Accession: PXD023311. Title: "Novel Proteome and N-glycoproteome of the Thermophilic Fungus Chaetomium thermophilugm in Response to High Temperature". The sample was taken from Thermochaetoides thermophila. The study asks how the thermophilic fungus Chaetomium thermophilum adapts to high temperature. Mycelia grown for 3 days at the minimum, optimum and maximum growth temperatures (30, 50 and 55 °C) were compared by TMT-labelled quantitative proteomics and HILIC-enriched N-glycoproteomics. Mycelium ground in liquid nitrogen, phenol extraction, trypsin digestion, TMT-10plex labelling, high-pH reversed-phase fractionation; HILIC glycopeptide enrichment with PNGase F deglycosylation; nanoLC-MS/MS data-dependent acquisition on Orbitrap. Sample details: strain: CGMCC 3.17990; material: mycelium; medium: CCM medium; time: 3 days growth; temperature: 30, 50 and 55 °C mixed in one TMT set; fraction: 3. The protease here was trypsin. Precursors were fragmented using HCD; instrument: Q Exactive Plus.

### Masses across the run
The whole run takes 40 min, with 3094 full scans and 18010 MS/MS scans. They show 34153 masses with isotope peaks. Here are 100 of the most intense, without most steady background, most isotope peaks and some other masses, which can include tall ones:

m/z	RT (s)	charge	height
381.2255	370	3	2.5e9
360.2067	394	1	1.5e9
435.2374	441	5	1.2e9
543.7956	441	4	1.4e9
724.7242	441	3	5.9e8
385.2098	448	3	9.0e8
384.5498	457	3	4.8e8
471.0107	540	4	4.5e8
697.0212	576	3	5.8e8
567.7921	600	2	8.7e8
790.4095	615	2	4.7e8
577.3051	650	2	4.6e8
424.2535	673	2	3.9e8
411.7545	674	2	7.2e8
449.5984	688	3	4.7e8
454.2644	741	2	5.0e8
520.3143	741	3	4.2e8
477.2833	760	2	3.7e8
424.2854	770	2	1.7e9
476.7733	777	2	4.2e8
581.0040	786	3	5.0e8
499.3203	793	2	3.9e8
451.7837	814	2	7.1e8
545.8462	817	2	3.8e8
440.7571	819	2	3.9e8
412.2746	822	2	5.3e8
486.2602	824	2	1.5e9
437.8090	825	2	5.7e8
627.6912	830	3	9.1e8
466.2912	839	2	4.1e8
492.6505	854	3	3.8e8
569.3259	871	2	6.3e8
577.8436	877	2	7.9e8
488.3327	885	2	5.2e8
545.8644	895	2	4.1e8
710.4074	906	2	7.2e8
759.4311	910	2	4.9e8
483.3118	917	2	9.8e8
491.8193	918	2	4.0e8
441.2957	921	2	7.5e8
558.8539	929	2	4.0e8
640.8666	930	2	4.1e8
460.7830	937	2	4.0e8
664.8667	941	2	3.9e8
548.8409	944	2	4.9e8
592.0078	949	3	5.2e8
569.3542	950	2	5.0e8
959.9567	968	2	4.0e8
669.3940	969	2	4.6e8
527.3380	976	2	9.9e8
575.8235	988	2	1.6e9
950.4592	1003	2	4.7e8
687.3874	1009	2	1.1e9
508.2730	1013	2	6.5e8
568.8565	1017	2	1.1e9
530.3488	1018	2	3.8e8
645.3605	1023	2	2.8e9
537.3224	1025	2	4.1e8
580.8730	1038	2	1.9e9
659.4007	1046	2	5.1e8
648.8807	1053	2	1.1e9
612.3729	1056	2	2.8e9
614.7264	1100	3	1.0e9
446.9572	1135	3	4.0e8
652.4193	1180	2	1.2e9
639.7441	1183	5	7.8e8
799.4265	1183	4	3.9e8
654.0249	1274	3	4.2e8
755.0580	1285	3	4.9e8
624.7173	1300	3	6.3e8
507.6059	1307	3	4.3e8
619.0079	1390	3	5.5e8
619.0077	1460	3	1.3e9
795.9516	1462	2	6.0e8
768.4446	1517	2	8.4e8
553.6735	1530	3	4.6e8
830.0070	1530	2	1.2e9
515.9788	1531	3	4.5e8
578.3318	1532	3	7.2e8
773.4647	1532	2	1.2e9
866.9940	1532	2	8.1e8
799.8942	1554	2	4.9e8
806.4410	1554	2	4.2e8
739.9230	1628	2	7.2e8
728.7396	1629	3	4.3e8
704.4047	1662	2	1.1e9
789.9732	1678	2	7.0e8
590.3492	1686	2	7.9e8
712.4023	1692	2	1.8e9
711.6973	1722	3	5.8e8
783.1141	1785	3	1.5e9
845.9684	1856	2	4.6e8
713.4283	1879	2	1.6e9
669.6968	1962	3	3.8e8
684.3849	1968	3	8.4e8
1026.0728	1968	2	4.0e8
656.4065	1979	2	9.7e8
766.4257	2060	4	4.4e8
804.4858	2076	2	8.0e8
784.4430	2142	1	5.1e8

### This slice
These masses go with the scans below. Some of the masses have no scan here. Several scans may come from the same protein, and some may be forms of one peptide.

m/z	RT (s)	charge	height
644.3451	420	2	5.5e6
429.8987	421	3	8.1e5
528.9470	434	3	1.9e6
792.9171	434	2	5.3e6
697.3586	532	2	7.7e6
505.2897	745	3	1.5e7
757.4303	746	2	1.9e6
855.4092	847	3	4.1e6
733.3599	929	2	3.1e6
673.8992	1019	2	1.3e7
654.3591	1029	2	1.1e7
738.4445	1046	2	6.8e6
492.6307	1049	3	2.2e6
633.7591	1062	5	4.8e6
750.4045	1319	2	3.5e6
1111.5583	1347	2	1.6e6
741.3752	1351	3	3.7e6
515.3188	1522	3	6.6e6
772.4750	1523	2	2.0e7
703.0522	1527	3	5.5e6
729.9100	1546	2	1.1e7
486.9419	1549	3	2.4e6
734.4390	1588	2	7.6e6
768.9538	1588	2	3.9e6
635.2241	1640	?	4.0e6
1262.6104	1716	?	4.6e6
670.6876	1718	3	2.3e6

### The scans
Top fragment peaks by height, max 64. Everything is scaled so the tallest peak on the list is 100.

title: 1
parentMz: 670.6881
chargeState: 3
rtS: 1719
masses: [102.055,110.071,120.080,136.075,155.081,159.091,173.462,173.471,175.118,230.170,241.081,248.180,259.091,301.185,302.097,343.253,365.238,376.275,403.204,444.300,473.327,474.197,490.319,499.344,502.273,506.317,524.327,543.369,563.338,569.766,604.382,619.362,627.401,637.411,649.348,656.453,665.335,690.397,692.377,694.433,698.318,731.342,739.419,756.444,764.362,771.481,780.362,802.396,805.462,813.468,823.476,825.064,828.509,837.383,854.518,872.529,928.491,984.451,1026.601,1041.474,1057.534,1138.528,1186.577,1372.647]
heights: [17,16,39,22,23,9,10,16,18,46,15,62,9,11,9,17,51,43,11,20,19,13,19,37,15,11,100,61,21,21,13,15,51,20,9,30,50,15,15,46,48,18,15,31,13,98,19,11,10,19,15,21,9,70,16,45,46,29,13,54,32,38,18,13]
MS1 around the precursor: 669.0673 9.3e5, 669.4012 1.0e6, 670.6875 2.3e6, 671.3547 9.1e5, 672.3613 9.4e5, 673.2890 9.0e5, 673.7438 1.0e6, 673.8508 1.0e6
Candidate peptides:
* (+229.16)-LTVIDTPGFGDYVNNR	firm
From: Putative GTP binding protein (CTHT_0061230, G0SF92, Chaetomium thermophilum)
Peak labels: 175.118: y1, 403.204: y3, 502.273: y4, 665.335: y5, 780.362: y6, 837.383: y7, 984.451: y8, 1041.474: y9, 1138.528: y10, 569.766: y10^2+, 343.253: b1, 444.300: b2, 543.369: b3, 656.453: b4, 771.481: b5, 872.529: b6, 1026.601: b8, 854.518: b6-H2O, 474.197: int. PGFGD, 120.080: imm(F), 136.075: imm(Y), 230.170: cleaved tag

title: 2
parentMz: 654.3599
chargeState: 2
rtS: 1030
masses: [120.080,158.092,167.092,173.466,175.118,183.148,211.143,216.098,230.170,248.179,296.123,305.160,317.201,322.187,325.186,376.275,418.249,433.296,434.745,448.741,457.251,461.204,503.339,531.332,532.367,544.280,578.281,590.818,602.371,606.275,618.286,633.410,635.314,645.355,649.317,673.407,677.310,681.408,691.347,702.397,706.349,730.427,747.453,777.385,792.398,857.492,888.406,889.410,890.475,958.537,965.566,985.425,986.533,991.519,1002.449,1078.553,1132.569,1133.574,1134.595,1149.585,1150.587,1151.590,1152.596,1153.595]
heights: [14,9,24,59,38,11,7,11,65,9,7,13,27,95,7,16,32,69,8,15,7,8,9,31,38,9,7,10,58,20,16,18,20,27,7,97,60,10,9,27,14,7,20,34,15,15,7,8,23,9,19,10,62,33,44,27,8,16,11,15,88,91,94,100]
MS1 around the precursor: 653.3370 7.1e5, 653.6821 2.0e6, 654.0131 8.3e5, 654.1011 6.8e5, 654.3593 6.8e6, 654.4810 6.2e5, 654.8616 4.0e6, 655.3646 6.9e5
Candidate peptides:
* (+229.16)-STIAAPSEFR	firm
From: Bud site selection protein (CTHT_0035890, G0S724, Chaetomium thermophilum)
Peak labels: 175.118: y1, 322.187: y2, 635.314: y5, 706.349: y6, 777.385: y7, 890.475: y8, 991.519: y9, 317.201: b1, 418.249: b2, 531.332: b3, 602.371: b4, 673.407: b5, 857.492: b7, 986.533: b8, 158.092: y1-NH3, 305.160: y2-NH3, 618.286: y5-NH3, 503.339: a3, 958.537: a8, 645.355: precursor-H2O^2+, 461.204: int. PSEF, 120.080: imm(F), 230.170: cleaved tag

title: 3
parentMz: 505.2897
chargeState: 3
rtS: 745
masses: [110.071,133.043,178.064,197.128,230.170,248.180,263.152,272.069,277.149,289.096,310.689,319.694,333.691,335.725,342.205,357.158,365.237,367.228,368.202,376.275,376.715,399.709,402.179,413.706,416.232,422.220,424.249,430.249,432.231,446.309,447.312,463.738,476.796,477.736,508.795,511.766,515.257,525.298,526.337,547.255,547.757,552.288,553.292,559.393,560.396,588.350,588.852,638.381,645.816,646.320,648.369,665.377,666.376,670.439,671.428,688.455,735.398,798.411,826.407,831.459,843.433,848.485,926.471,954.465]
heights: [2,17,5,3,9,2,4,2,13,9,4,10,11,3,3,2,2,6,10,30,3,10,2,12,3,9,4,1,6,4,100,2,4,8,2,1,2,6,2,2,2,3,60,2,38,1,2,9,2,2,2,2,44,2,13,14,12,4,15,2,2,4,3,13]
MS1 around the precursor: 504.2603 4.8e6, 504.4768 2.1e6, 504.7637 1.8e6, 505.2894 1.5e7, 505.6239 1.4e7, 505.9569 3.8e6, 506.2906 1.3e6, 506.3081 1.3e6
Candidate peptides:
* (+229.16)-HGEIC(+57.02)QIAK(+229.16)	firm
From: Exosome complex component RRP45 (CTHT_0027490, G0S755, Chaetomium thermophilum)
Peak labels: 376.275: y1, 447.312: y2, 560.396: y3, 688.455: y4, 848.485: y5, 367.228: b1, 424.249: b2, 553.292: b3, 277.149: b3^2+, 666.376: b4, 333.691: b4^2+, 826.407: b5, 413.706: b5^2+, 954.465: b6, 477.736: b6^2+, 670.439: y4-H2O, 671.428: y4-NH3, 831.459: y5-NH3, 416.232: y5-NH3^2+, 648.369: b4-H2O, 525.298: a3, 638.381: a4, 798.411: a5, 926.471: a6, 289.096: int. C(+57.02)Q, 402.179: int. IC(+57.02)Q, 110.071: imm(H), 133.043: imm(C(cam)), 230.170: cleaved tag

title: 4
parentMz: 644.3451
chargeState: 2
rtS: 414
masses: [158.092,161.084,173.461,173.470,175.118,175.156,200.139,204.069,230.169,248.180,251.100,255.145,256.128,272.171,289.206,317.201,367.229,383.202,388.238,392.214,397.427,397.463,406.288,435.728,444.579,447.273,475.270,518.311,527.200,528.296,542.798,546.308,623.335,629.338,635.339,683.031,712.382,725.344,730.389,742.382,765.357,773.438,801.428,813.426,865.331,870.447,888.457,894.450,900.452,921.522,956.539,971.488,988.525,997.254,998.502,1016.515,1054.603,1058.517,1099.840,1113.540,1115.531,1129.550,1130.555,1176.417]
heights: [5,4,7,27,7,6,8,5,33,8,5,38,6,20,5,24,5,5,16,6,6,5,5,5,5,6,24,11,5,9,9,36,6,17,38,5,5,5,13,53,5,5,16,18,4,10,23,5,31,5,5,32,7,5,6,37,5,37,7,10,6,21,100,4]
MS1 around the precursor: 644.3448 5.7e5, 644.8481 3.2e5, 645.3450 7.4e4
Candidate peptides:
* (+229.16)-SASAPSASQPR	firm
From: Methyltransferase-like protein (CTHT_0072320, G0SFW0, Chaetomium thermophilum)
Peak labels: 175.118: y1, 272.171: y2, 742.382: y7, 813.426: y8, 900.452: y9, 971.488: y10, 317.201: b1, 388.238: b2, 475.270: b3, 546.308: b4, 730.389: b6, 801.428: b7, 888.457: b8, 1016.515: b9, 158.092: y1-NH3, 255.145: y2-NH3, 383.202: y3-NH3, 528.296: b4-H2O, 712.382: b6-H2O, 870.447: b8-H2O, 998.502: b9-H2O, 289.206: a1, 447.273: a3, 518.311: a4, 773.438: a7, 988.525: a9, 635.339: precursor-H2O^2+, 256.128: int. SAP, 230.169: cleaved tag

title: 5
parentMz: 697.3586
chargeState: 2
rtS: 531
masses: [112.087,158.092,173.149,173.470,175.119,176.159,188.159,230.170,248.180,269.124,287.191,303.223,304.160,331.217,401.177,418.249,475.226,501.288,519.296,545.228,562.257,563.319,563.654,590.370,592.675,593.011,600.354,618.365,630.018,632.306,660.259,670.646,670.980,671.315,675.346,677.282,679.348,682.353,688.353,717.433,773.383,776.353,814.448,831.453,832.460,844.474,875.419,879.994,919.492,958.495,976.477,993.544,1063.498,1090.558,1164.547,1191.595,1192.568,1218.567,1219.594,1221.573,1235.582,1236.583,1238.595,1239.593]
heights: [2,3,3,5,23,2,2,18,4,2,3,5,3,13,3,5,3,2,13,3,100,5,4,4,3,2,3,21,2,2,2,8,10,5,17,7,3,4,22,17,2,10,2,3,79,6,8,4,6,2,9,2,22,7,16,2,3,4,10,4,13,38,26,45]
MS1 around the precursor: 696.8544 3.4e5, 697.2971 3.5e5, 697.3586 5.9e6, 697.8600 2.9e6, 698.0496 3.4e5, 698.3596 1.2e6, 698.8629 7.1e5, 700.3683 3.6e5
Candidate peptides:
* (+229.16)-TSTVVDSGNER	firm
From: NmrA-like domain-containing protein (CTHT_0018190, G0S2R5, Chaetomium thermophilum)
Peak labels: 175.119: y1, 304.160: y2, 475.226: y4, 562.257: y5, 677.282: y6, 776.353: y7, 875.419: y8, 1063.498: y10, 331.217: b1, 418.249: b2, 519.296: b3, 618.365: b4, 717.433: b5, 832.460: b6, 919.492: b7, 1090.558: b9, 1219.594: b10, 158.092: y1-NH3, 401.177: y3-NH3, 545.228: y5-NH3, 660.259: y6-NH3, 501.288: b3-H2O, 600.354: b4-H2O, 814.448: b6-H2O, 958.495: b8-H2O, 303.223: a1, 590.370: a4, 1191.595: a10, 688.353: precursor-H2O^2+, 112.087: imm(R-NH3), 230.170: cleaved tag

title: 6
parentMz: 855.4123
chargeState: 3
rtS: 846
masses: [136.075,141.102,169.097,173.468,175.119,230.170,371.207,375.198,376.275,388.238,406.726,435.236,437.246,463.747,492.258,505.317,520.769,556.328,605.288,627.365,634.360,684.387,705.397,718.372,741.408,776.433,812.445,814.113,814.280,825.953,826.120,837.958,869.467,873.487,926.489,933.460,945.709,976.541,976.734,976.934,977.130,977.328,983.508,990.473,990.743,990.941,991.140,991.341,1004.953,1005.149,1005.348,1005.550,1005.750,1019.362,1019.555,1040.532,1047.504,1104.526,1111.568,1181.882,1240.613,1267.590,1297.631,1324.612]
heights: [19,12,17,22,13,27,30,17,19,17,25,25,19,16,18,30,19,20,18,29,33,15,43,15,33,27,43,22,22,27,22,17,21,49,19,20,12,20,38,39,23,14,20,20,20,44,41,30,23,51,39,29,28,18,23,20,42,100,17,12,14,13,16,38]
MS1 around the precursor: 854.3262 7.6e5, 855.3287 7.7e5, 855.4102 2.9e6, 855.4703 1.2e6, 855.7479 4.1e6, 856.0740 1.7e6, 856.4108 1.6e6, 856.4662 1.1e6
Candidate peptides:
* (+229.16)-GTPAAGGAGGGGAEGYGGGGGTLTEAER	firm
From: Putative chromatin structure-remodeling complex protein (CTHT_0030980, G0S475, Chaetomium thermophilum)
Peak labels: 175.119: y1, 375.198: y3, 605.288: y5, 718.372: y6, 933.460: y9, 1047.504: y11, 1104.526: y12, 1267.590: y13, 1324.612: y14, 1004.953: y24^2+, 388.238: b2, 556.328: b4, 627.365: b5, 684.387: b6, 741.408: b7, 812.445: b8, 869.467: b9, 926.489: b10, 983.508: b11, 1040.532: b12, 1111.568: b13, 1240.613: b14, 1297.631: b15, 136.075: imm(Y), 230.170: cleaved tag

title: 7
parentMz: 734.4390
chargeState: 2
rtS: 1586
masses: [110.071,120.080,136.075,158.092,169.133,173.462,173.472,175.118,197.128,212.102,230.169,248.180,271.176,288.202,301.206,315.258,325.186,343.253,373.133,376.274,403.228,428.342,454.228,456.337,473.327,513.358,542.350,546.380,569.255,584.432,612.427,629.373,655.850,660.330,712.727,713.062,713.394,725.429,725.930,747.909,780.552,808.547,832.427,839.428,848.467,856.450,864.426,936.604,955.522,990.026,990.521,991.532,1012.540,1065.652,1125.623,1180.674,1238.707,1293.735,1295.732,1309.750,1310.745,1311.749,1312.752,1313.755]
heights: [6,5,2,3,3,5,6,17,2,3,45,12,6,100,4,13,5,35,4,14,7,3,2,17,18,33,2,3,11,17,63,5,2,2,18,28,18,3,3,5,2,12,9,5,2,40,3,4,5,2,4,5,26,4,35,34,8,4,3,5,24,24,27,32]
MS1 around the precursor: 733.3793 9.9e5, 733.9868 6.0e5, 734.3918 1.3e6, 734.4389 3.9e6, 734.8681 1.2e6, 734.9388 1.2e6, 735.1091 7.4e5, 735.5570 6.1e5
Candidate peptides:
* (+229.16)-LLGVPVQEDLR	firm
From: Exocyst complex component SEC5 (CTHT_0033650, G0S5U5, Chaetomium thermophilum)
Peak labels: 175.118: y1, 288.202: y2, 403.228: y3, 660.330: y5, 856.450: y7, 955.522: y8, 1012.540: y9, 1125.623: y10, 343.253: b1, 456.337: b2, 513.358: b3, 612.427: b4, 808.547: b6, 936.604: b7, 1065.652: b8, 1180.674: b9, 158.092: y1-NH3, 271.176: y2-NH3, 839.428: y7-NH3, 315.258: a1, 428.342: a2, 584.432: a4, 780.552: a6, 725.429: precursor-H2O^2+, 725.930: precursor-NH3^2+, 169.133: int. VP-CO, 197.128: int. VP, 325.186: int. PVQ, 373.133: int. QED, 454.228: int. PVQE, 569.255: int. PVQED, 230.169: cleaved tag

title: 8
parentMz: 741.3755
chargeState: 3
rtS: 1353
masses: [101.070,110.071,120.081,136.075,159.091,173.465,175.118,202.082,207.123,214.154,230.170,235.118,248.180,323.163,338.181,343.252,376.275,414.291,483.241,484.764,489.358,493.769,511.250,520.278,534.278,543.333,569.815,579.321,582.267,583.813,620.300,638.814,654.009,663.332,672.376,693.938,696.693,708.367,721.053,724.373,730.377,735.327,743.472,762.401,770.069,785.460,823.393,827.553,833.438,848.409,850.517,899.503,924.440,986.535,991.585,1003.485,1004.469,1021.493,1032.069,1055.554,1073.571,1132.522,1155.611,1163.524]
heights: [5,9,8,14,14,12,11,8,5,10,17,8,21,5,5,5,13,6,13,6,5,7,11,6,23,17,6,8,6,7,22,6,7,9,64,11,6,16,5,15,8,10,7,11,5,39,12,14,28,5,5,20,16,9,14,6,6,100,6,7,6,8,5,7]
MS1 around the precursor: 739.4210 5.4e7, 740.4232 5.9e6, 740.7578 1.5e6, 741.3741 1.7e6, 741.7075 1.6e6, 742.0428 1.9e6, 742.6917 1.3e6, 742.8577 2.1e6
Candidate peptides:
* (+229.16)-LAEELNSSQPTDEQLYR	firm
From: Exocyst complex component SEC5 (CTHT_0033650, G0S5U5, Chaetomium thermophilum)
Peak labels: 175.118: y1, 338.181: y2, 579.321: y4, 708.367: y5, 823.393: y6, 924.440: y7, 1021.493: y8, 511.250: y8^2+, 343.252: b1, 414.291: b2, 543.333: b3, 672.376: b4, 785.460: b5, 899.503: b6, 986.535: b7, 1073.571: b8, 1003.485: y8-H2O, 1004.469: y8-NH3, 1132.522: y9-NH3, 1055.554: b8-H2O, 202.082: int. NS, 101.070: imm(Q), 136.075: imm(Y), 230.170: cleaved tag

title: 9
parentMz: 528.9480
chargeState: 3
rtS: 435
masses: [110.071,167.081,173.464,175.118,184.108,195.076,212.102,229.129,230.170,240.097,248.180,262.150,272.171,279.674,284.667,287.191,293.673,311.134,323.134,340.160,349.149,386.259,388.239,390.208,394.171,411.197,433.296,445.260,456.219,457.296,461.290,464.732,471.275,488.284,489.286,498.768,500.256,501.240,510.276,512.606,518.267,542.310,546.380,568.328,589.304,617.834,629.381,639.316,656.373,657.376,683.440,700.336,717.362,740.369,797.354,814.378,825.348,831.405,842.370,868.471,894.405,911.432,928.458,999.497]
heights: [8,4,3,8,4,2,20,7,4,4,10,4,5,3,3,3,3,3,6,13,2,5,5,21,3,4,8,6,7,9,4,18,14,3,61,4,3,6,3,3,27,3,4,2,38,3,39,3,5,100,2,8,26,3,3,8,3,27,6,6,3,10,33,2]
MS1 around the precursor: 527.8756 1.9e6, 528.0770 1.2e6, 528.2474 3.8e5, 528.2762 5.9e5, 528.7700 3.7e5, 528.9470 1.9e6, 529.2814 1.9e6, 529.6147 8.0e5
Candidate peptides:
* (+229.16)-GTTPAPNQAQGASR	firm
From: Putative chromatin structure-remodeling complex protein (CTHT_0030980, G0S475, Chaetomium thermophilum)
Peak labels: 175.118: y1, 262.150: y2, 390.208: y4, 518.267: y5, 589.304: y6, 717.362: y7, 831.405: y8, 928.458: y9, 464.732: y9^2+, 999.497: y10, 500.256: y10^2+, 287.191: b1, 388.239: b2, 489.286: b3, 657.376: b5, 868.471: b7, 501.240: y5-NH3, 700.336: y7-NH3, 814.378: y8-NH3, 911.432: y9-NH3, 456.219: y9-NH3^2+, 471.275: b3-H2O, 568.328: b4-H2O, 461.290: a3, 629.381: a5, 184.108: int. PN-CO, 212.102: int. PN, 340.160: int. PNQ, 411.197: int. APNQ, 230.170: cleaved tag

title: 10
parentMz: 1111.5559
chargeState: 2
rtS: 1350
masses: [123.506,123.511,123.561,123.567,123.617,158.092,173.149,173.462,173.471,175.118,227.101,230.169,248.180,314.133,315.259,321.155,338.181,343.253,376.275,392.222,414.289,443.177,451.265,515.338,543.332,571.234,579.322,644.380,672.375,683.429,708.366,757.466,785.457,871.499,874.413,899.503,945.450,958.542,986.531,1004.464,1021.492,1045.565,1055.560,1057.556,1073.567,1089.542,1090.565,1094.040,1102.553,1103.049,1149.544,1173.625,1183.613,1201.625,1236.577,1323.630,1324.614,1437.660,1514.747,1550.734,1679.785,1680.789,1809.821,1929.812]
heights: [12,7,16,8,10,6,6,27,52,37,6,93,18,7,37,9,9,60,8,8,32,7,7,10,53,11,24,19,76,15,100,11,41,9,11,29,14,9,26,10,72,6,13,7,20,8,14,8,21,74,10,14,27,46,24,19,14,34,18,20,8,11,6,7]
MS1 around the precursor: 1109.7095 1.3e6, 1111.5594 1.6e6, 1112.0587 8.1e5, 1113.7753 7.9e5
The same neutral mass as scan 8, in a different charge state and at about the same time. The peaks in common include that scan's b6, b7, b8, y1, y2, y4, y5 and y8.
Candidate peptides:
* (+229.16)-LAEELNSSQPTDEQLYR	firm
From: Exocyst complex component SEC5 (CTHT_0033650, G0S5U5, Chaetomium thermophilum)
Peak labels: 175.118: y1, 338.181: y2, 451.265: y3, 579.322: y4, 708.366: y5, 1021.492: y8, 1149.544: y9, 1236.577: y10, 1437.660: y12, 1550.734: y13, 1679.785: y14, 343.253: b1, 414.289: b2, 543.332: b3, 672.375: b4, 785.457: b5, 899.503: b6, 986.531: b7, 1073.567: b8, 1201.625: b9, 1514.747: b12, 158.092: y1-NH3, 321.155: y2-NH3, 1004.464: y8-NH3, 1055.560: b8-H2O, 1183.613: b9-H2O, 315.259: a1, 515.338: a3, 644.380: a4, 757.466: a5, 958.542: a7, 1045.565: a8, 1173.625: a9, 1102.553: precursor-H2O^2+, 1103.049: precursor-NH3^2+, 314.133: int. PTD, 443.177: int. PTDE, 571.234: int. PTDEQ, 230.169: cleaved tag, 1680.789: y14 isotope

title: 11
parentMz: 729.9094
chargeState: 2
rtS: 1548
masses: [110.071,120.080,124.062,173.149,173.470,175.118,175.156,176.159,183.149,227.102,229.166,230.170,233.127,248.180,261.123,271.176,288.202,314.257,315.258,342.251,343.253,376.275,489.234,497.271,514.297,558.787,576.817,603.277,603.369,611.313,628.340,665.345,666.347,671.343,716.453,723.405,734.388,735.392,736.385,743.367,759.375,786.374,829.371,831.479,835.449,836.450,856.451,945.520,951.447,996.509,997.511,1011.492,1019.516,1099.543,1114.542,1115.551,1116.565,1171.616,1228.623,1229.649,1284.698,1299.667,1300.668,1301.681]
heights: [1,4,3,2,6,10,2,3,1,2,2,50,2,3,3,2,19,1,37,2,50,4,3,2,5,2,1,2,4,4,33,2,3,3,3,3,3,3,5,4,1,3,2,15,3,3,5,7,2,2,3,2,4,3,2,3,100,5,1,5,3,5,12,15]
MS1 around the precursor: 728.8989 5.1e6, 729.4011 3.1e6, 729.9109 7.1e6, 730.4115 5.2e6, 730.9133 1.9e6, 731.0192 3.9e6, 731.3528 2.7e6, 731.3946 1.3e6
Candidate peptides:
* (+229.16)-IPYIDNPELR	firm
From: DUF431 domain-containing protein (CTHT_0063250, G0SEC4, Chaetomium thermophilum)
Peak labels: 175.118: y1, 288.202: y2, 514.297: y4, 628.340: y5, 743.367: y6, 856.451: y7, 1019.516: y8, 1116.565: y9, 558.787: y9^2+, 343.253: b1, 603.369: b3, 716.453: b4, 831.479: b5, 945.520: b6, 1171.616: b8, 1284.698: b9, 271.176: y2-NH3, 497.271: y4-NH3, 611.313: y5-NH3, 1099.543: y9-NH3, 315.258: a1, 227.102: int. PE, 233.127: int. PY-CO, 261.123: int. PY, 489.234: int. PYID, 603.277: int. PYIDN, 230.170: cleaved tag

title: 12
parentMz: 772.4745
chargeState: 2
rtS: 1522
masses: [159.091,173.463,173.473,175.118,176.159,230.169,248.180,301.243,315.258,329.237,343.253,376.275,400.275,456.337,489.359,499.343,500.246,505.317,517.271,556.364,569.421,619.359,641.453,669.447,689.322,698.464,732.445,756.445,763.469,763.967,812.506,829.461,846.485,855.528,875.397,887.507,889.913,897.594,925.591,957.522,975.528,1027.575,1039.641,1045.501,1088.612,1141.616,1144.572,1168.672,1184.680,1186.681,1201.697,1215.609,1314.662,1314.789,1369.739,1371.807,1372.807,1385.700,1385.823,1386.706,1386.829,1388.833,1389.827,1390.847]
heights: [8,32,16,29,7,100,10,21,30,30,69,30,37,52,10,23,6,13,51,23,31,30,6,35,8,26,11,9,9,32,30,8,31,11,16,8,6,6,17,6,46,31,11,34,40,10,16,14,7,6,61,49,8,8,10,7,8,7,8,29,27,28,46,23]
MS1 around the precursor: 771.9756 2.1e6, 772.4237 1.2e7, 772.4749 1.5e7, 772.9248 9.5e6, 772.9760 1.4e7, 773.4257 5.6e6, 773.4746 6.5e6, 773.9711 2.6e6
Candidate peptides:
* (+229.16)-ILIENINEK(+229.16)	firm
From: Mitochondrial import inner membrane translocase subunit (CTHT_0023740, G0S516, Chaetomium thermophilum)
Peak labels: 376.275: y1, 505.317: y2, 619.359: y3, 732.445: y4, 846.485: y5, 975.528: y6, 1088.612: y7, 1201.697: y8, 343.253: b1, 456.337: b2, 569.421: b3, 698.464: b4, 812.506: b5, 925.591: b6, 1039.641: b7, 1168.672: b8, 829.461: y5-NH3, 957.522: y6-H2O, 315.258: a1, 897.594: a6, 763.469: precursor-H2O^2+, 763.967: precursor-NH3^2+, 230.169: cleaved tag
Probable second peptide in the scan: (+229.16)-VAVGIWGDNVER (2+), giving 175.118: y1, 400.275: b2, 499.343: b3, 517.271: y4, 556.364: b4, 669.447: b5, 689.322: y6, 855.528: b6, 875.397: y7, 1027.575: b8, 1045.501: y9, 1141.616: b9, 1144.572: y10, 1215.609: y11

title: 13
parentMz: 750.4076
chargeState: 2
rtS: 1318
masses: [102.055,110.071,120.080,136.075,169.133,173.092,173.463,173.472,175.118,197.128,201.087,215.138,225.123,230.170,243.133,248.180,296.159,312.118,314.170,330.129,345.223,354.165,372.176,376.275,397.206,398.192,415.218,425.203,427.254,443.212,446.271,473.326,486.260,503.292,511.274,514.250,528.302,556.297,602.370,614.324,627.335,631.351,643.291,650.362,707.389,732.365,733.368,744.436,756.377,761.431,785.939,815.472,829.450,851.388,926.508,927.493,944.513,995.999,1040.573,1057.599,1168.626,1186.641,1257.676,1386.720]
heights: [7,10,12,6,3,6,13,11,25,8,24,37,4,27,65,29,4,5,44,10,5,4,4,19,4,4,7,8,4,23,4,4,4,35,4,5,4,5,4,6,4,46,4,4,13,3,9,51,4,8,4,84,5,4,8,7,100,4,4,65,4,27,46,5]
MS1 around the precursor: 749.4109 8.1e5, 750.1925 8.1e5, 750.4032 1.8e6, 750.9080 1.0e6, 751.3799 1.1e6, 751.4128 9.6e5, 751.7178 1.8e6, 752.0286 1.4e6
Candidate peptides:
* LEAELEALQGTAVR	firm
From: Putative GTP binding protein (CTHT_0061230, G0SF92, Chaetomium thermophilum)
Peak labels: 175.118: y1, 345.223: y3, 446.271: y4, 503.292: y5, 631.351: y6, 744.436: y7, 815.472: y8, 944.513: y9, 1057.599: y10, 1186.641: y11, 1257.676: y12, 1386.720: y13, 243.133: b2, 314.170: b3, 443.212: b4, 556.297: b5, 756.377: b7, 614.324: y6-NH3, 926.508: y9-H2O, 927.493: y9-NH3, 1040.573: y10-NH3, 1168.626: y11-H2O, 225.123: b2-H2O, 296.159: b3-H2O, 425.203: b4-H2O, 215.138: a2, 415.218: a4, 528.302: a5, 173.092: int. TA, 201.087: int. EA, 312.118: int. EAE-H2O, 330.129: int. EAE, 354.165: int. ELE-H2O, 372.176: int. ELE, 427.254: int. LEAL, 102.055: imm(E)

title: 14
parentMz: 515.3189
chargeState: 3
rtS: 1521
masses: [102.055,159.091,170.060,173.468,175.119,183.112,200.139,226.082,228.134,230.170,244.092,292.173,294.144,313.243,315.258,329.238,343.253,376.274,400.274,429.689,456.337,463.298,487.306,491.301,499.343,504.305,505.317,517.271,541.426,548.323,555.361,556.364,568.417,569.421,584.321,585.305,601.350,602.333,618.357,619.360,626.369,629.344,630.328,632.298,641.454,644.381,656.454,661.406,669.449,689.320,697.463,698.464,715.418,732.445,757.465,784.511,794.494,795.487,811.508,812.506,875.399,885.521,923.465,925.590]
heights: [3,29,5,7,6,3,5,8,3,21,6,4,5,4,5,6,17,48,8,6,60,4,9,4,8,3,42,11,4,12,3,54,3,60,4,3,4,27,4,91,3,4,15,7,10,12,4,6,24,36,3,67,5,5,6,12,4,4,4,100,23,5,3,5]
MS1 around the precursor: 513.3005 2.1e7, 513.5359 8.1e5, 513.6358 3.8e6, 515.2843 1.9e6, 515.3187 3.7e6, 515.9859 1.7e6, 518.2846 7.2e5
The same neutral mass as scan 12, in a different charge state and at about the same time. The peaks in common include that scan's b3, b4, b5, b6, y1, y2, y3 and y4.
Candidate peptides:
* (+229.16)-ILIENINEK(+229.16)	firm
From: Mitochondrial import inner membrane translocase subunit (CTHT_0023740, G0S516, Chaetomium thermophilum)
Peak labels: 376.274: y1, 505.317: y2, 619.360: y3, 732.445: y4, 601.350: y8^2+, 343.253: b1, 456.337: b2, 569.421: b3, 698.464: b4, 812.506: b5, 925.590: b6, 487.306: y2-H2O, 602.333: y3-NH3, 715.418: y4-NH3, 794.494: b5-H2O, 315.258: a1, 541.426: a3, 784.511: a5, 200.139: int. NI-CO, 226.082: int. EN-H2O, 228.134: int. NI, 244.092: int. EN, 102.055: imm(E), 230.170: cleaved tag

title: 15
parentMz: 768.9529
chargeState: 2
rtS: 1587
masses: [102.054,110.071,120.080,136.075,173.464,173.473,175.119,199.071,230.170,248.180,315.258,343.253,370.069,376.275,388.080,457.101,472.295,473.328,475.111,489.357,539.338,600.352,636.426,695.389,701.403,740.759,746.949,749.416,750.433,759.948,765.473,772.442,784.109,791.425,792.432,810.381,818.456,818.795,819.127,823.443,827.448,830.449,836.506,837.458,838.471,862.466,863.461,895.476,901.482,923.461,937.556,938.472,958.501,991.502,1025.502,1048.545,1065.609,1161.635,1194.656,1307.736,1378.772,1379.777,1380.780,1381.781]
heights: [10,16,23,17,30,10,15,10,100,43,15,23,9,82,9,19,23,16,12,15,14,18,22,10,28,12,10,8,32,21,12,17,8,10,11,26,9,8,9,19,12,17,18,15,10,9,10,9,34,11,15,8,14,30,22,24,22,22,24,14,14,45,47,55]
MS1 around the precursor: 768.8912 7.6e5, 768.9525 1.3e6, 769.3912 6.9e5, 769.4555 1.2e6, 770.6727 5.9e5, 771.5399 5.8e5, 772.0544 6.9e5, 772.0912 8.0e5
Candidate peptides:
* (+229.16)-LEQTAEFLK(+229.16)	firm
From: DUF155 domain-containing protein (CTHT_0058980, G0SD01, Chaetomium thermophilum)
Peak labels: 376.275: y1, 489.357: y2, 636.426: y3, 765.473: y4, 836.506: y5, 937.556: y6, 1065.609: y7, 1194.656: y8, 343.253: b1, 472.295: b2, 600.352: b3, 701.403: b4, 772.442: b5, 901.482: b6, 1048.545: b7, 1161.635: b8, 315.258: a1, 759.948: precursor-H2O^2+, 102.054: imm(E), 120.080: imm(F), 230.170: cleaved tag

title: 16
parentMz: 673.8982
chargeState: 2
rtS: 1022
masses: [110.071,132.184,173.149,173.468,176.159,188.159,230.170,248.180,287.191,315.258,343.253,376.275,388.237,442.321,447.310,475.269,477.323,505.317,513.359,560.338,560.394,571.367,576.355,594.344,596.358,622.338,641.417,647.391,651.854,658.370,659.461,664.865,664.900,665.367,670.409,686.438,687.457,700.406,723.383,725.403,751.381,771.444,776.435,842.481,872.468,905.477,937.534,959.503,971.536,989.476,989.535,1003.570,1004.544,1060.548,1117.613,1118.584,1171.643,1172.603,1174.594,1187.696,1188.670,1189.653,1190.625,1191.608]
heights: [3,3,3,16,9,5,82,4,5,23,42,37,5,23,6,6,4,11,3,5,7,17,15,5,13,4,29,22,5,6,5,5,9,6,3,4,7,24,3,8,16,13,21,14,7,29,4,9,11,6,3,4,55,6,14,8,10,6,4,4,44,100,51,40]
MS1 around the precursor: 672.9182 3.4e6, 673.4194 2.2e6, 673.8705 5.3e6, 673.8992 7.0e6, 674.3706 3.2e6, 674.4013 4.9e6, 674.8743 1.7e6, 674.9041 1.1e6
Candidate peptides:
* (+229.16)-IVEEAAEK(+229.16)	firm
From: NADP-dependent oxidoreductase domain-containing protein (CTHT_0042070, G0SAF3, Chaetomium thermophilum)
Peak labels: 376.275: y1, 505.317: y2, 576.355: y3, 647.391: y4, 776.435: y5, 905.477: y6, 1004.544: y7, 343.253: b1, 442.321: b2, 571.367: b3, 700.406: b4, 771.444: b5, 842.481: b6, 315.258: a1, 664.900: precursor-H2O^2+, 230.170: cleaved tag

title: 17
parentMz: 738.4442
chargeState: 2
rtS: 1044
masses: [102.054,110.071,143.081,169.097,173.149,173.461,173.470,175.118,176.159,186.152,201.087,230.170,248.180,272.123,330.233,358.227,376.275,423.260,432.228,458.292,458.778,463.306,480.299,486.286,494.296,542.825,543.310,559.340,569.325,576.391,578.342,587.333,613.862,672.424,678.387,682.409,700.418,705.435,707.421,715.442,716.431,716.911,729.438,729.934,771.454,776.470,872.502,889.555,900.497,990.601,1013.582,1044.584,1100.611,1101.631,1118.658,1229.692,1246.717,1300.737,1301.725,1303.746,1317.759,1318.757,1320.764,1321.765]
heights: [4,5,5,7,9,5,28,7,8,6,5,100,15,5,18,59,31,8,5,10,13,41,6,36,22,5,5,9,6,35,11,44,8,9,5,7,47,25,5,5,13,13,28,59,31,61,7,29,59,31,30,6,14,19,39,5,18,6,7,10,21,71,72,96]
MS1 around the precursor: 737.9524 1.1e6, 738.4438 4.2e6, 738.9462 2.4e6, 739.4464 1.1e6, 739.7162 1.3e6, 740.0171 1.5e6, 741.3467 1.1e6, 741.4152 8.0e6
Candidate peptides:
* (+229.16)-QQTIAEISK(+229.16)	firm
From: Putative chromatin structure-remodeling complex protein (CTHT_0030980, G0S475, Chaetomium thermophilum)
Peak labels: 376.275: y1, 463.306: y2, 576.391: y3, 705.435: y4, 776.470: y5, 889.555: y6, 990.601: y7, 1118.658: y8, 358.227: b1, 486.286: b2, 587.333: b3, 700.418: b4, 771.454: b5, 900.497: b6, 1013.582: b7, 1100.611: b8, 1101.631: y8-NH3, 569.325: b3-H2O, 682.409: b4-H2O, 330.233: a1, 458.292: a2, 559.340: a3, 672.424: a4, 872.502: a6, 729.438: precursor-H2O^2+, 729.934: precursor-NH3^2+, 201.087: int. AE, 102.054: imm(E), 230.170: cleaved tag

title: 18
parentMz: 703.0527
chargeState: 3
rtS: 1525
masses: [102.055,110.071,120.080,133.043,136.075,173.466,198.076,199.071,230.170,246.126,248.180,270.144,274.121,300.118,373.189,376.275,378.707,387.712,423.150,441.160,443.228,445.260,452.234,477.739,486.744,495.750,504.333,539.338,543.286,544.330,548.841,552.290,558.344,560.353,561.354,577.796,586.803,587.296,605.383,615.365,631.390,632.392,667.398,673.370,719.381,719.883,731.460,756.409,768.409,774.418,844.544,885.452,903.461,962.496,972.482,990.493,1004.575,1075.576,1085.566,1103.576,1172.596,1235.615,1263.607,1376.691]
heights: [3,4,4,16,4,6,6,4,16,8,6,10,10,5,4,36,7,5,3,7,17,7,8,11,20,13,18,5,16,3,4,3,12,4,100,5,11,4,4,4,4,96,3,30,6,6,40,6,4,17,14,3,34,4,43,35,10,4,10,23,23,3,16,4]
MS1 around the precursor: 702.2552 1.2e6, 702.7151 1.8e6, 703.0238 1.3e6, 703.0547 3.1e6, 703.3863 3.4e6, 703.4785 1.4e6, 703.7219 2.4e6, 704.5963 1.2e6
Candidate peptides:
* (+229.16)-SGALDTESLC(+57.02)LVAGQK(+229.16)	firm
From: Exosome complex component RRP45 (CTHT_0027490, G0S755, Chaetomium thermophilum)
Peak labels: 376.275: y1, 504.333: y2, 561.354: y3, 632.392: y4, 731.460: y5, 844.544: y6, 1004.575: y7, 445.260: b3, 558.344: b4, 673.370: b5, 774.418: b6, 903.461: b7, 990.493: b8, 1103.576: b9, 1263.607: b10, 1376.691: b11, 544.330: y3-NH3, 615.365: y4-NH3, 756.409: b6-H2O, 885.452: b7-H2O, 972.482: b8-H2O, 1085.566: b9-H2O, 962.496: a8, 1075.576: a9, 1235.615: a10, 246.126: int. LC(+57.02)-CO, 274.121: int. LC(+57.02), 373.189: int. C(+57.02)LV, 102.055: imm(E), 133.043: imm(C(cam)), 230.170: cleaved tag

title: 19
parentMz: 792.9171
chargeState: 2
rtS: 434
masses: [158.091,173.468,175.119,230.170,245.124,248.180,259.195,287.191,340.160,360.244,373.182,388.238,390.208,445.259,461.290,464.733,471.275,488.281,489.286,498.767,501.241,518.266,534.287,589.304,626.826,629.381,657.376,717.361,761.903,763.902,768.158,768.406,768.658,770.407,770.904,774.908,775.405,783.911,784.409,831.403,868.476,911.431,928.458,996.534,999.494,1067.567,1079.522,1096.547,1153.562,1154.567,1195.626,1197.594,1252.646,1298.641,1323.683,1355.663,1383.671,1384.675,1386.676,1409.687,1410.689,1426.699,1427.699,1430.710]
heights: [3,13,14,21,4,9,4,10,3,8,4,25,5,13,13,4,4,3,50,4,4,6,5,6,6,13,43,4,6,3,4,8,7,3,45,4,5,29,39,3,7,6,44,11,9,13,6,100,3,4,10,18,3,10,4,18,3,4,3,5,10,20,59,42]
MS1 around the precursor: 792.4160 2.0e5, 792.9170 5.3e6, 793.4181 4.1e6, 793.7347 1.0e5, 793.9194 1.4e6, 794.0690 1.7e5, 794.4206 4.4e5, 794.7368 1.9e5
The same neutral mass as scan 9, at another charge and at about the same time. Shared peaks include scan 9's y4, y5, y6, y7, y8, y9, y9^2+ and y10.
Candidate peptides:
* (+229.16)-GTTPAPNQAQGASR	firm
From: Putative chromatin structure-remodeling complex protein (CTHT_0030980, G0S475, Chaetomium thermophilum)
Peak labels: 175.119: y1, 390.208: y4, 518.266: y5, 589.304: y6, 717.361: y7, 831.403: y8, 928.458: y9, 464.733: y9^2+, 999.494: y10, 1096.547: y11, 1197.594: y12, 1298.641: y13, 287.191: b1, 388.238: b2, 489.286: b3, 657.376: b5, 868.476: b7, 996.534: b8, 1067.567: b9, 1195.626: b10, 1252.646: b11, 1323.683: b12, 158.091: y1-NH3, 245.124: y2-NH3, 373.182: y4-NH3, 501.241: y5-NH3, 911.431: y9-NH3, 1079.522: y11-NH3, 471.275: b3-H2O, 259.195: a1, 360.244: a2, 461.290: a3, 629.381: a5, 783.911: precursor-H2O^2+, 784.409: precursor-NH3^2+, 340.160: int. PNQ, 230.170: cleaved tag

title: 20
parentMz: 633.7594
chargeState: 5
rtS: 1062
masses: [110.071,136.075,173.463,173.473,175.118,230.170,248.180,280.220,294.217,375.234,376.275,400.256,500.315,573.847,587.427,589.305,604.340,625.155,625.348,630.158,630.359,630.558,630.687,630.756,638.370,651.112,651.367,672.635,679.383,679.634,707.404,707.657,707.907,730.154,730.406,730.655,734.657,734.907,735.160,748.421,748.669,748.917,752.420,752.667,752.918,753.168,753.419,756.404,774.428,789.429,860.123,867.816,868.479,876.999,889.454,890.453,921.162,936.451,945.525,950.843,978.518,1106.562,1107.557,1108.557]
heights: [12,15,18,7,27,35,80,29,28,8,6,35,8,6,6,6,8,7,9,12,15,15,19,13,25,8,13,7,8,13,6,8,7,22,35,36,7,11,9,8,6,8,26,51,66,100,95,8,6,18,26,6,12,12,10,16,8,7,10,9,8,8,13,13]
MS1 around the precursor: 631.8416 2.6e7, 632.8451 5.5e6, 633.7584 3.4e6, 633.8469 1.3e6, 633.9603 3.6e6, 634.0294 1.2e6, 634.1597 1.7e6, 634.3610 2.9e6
Candidate peptides: unidentified

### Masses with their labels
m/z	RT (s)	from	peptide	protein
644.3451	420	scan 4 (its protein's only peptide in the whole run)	(+229.16)-SASAPSASQPR	Methyltransferase-like protein (G0SFW0) (rests on one peptide)
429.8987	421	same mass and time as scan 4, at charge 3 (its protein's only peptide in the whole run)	(+229.16)-SASAPSASQPR	Methyltransferase-like protein (G0SFW0) (rests on one peptide)
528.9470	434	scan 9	(+229.16)-GTTPAPNQAQGASR	Putative chromatin structure-remodeling complex protein (G0S475)
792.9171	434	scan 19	(+229.16)-GTTPAPNQAQGASR	Putative chromatin structure-remodeling complex protein (G0S475)
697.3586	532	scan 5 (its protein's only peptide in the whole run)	(+229.16)-TSTVVDSGNER	NmrA-like domain-containing protein (G0S2R5) (rests on one peptide)
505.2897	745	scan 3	(+229.16)-HGEIC(+57.02)QIAK(+229.16)	Exosome complex component RRP45 (G0S755)
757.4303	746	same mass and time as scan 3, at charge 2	(+229.16)-HGEIC(+57.02)QIAK(+229.16)	Exosome complex component RRP45 (G0S755)
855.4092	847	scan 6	(+229.16)-GTPAAGGAGGGGAEGYGGGGGTLTEAER	Putative chromatin structure-remodeling complex protein (G0S475)
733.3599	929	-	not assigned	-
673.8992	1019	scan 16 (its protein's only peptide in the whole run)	(+229.16)-IVEEAAEK(+229.16)	NADP-dependent oxidoreductase domain-containing protein (G0SAF3) (rests on one peptide)
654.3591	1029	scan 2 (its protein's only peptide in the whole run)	(+229.16)-STIAAPSEFR	Bud site selection protein (G0S724) (rests on one peptide)
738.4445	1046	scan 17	(+229.16)-QQTIAEISK(+229.16)	Putative chromatin structure-remodeling complex protein (G0S475)
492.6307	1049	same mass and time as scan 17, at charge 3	(+229.16)-QQTIAEISK(+229.16)	Putative chromatin structure-remodeling complex protein (G0S475)
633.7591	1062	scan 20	not assigned	-
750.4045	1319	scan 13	LEAELEALQGTAVR	Putative GTP binding protein (G0SF92)
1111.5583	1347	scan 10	(+229.16)-LAEELNSSQPTDEQLYR	Exocyst complex component SEC5 (G0S5U5)
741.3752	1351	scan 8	(+229.16)-LAEELNSSQPTDEQLYR	Exocyst complex component SEC5 (G0S5U5)
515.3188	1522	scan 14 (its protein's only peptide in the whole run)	(+229.16)-ILIENINEK(+229.16)	Mitochondrial import inner membrane translocase subunit (G0S516) (rests on one peptide)
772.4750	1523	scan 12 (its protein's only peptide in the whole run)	(+229.16)-ILIENINEK(+229.16)	Mitochondrial import inner membrane translocase subunit (G0S516) (rests on one peptide)
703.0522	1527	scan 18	(+229.16)-SGALDTESLC(+57.02)LVAGQK(+229.16)	Exosome complex component RRP45 (G0S755)
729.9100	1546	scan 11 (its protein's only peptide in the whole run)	(+229.16)-IPYIDNPELR	DUF431 domain-containing protein (G0SEC4) (rests on one peptide)
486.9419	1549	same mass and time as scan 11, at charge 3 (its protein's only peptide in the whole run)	(+229.16)-IPYIDNPELR	DUF431 domain-containing protein (G0SEC4) (rests on one peptide)
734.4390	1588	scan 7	(+229.16)-LLGVPVQEDLR	Exocyst complex component SEC5 (G0S5U5)
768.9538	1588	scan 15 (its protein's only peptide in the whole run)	(+229.16)-LEQTAEFLK(+229.16)	DUF155 domain-containing protein (G0SD01) (rests on one peptide)
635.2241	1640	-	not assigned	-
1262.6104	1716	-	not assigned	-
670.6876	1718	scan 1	(+229.16)-LTVIDTPGFGDYVNNR	Putative GTP binding protein (G0SF92)

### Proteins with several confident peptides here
- Scans 1 and 13: 2 peptides of Putative GTP binding protein (CTHT_0061230, G0SF92, Chaetomium thermophilum). These scans cover residues 92-107 and 367-380 of its 385 residues.
- Scans 3 and 18: 2 peptides of Exosome complex component RRP45 (CTHT_0027490, G0S755, Chaetomium thermophilum). These scans cover residues 114-129 and 230-238 of its 293 residues.
- Scans 6, 9, 17 and 19: 3 peptides of Putative chromatin structure-remodeling complex protein (CTHT_0030980, G0S475, Chaetomium thermophilum). These scans cover residues 208-216, 251-264 and 515-542 of its 599 residues.
- Scans 7, 8 and 10: 2 peptides of Exocyst complex component SEC5 (CTHT_0033650, G0S5U5, Chaetomium thermophilum). These scans cover residues 98-108 and 318-334 of its 1027 residues.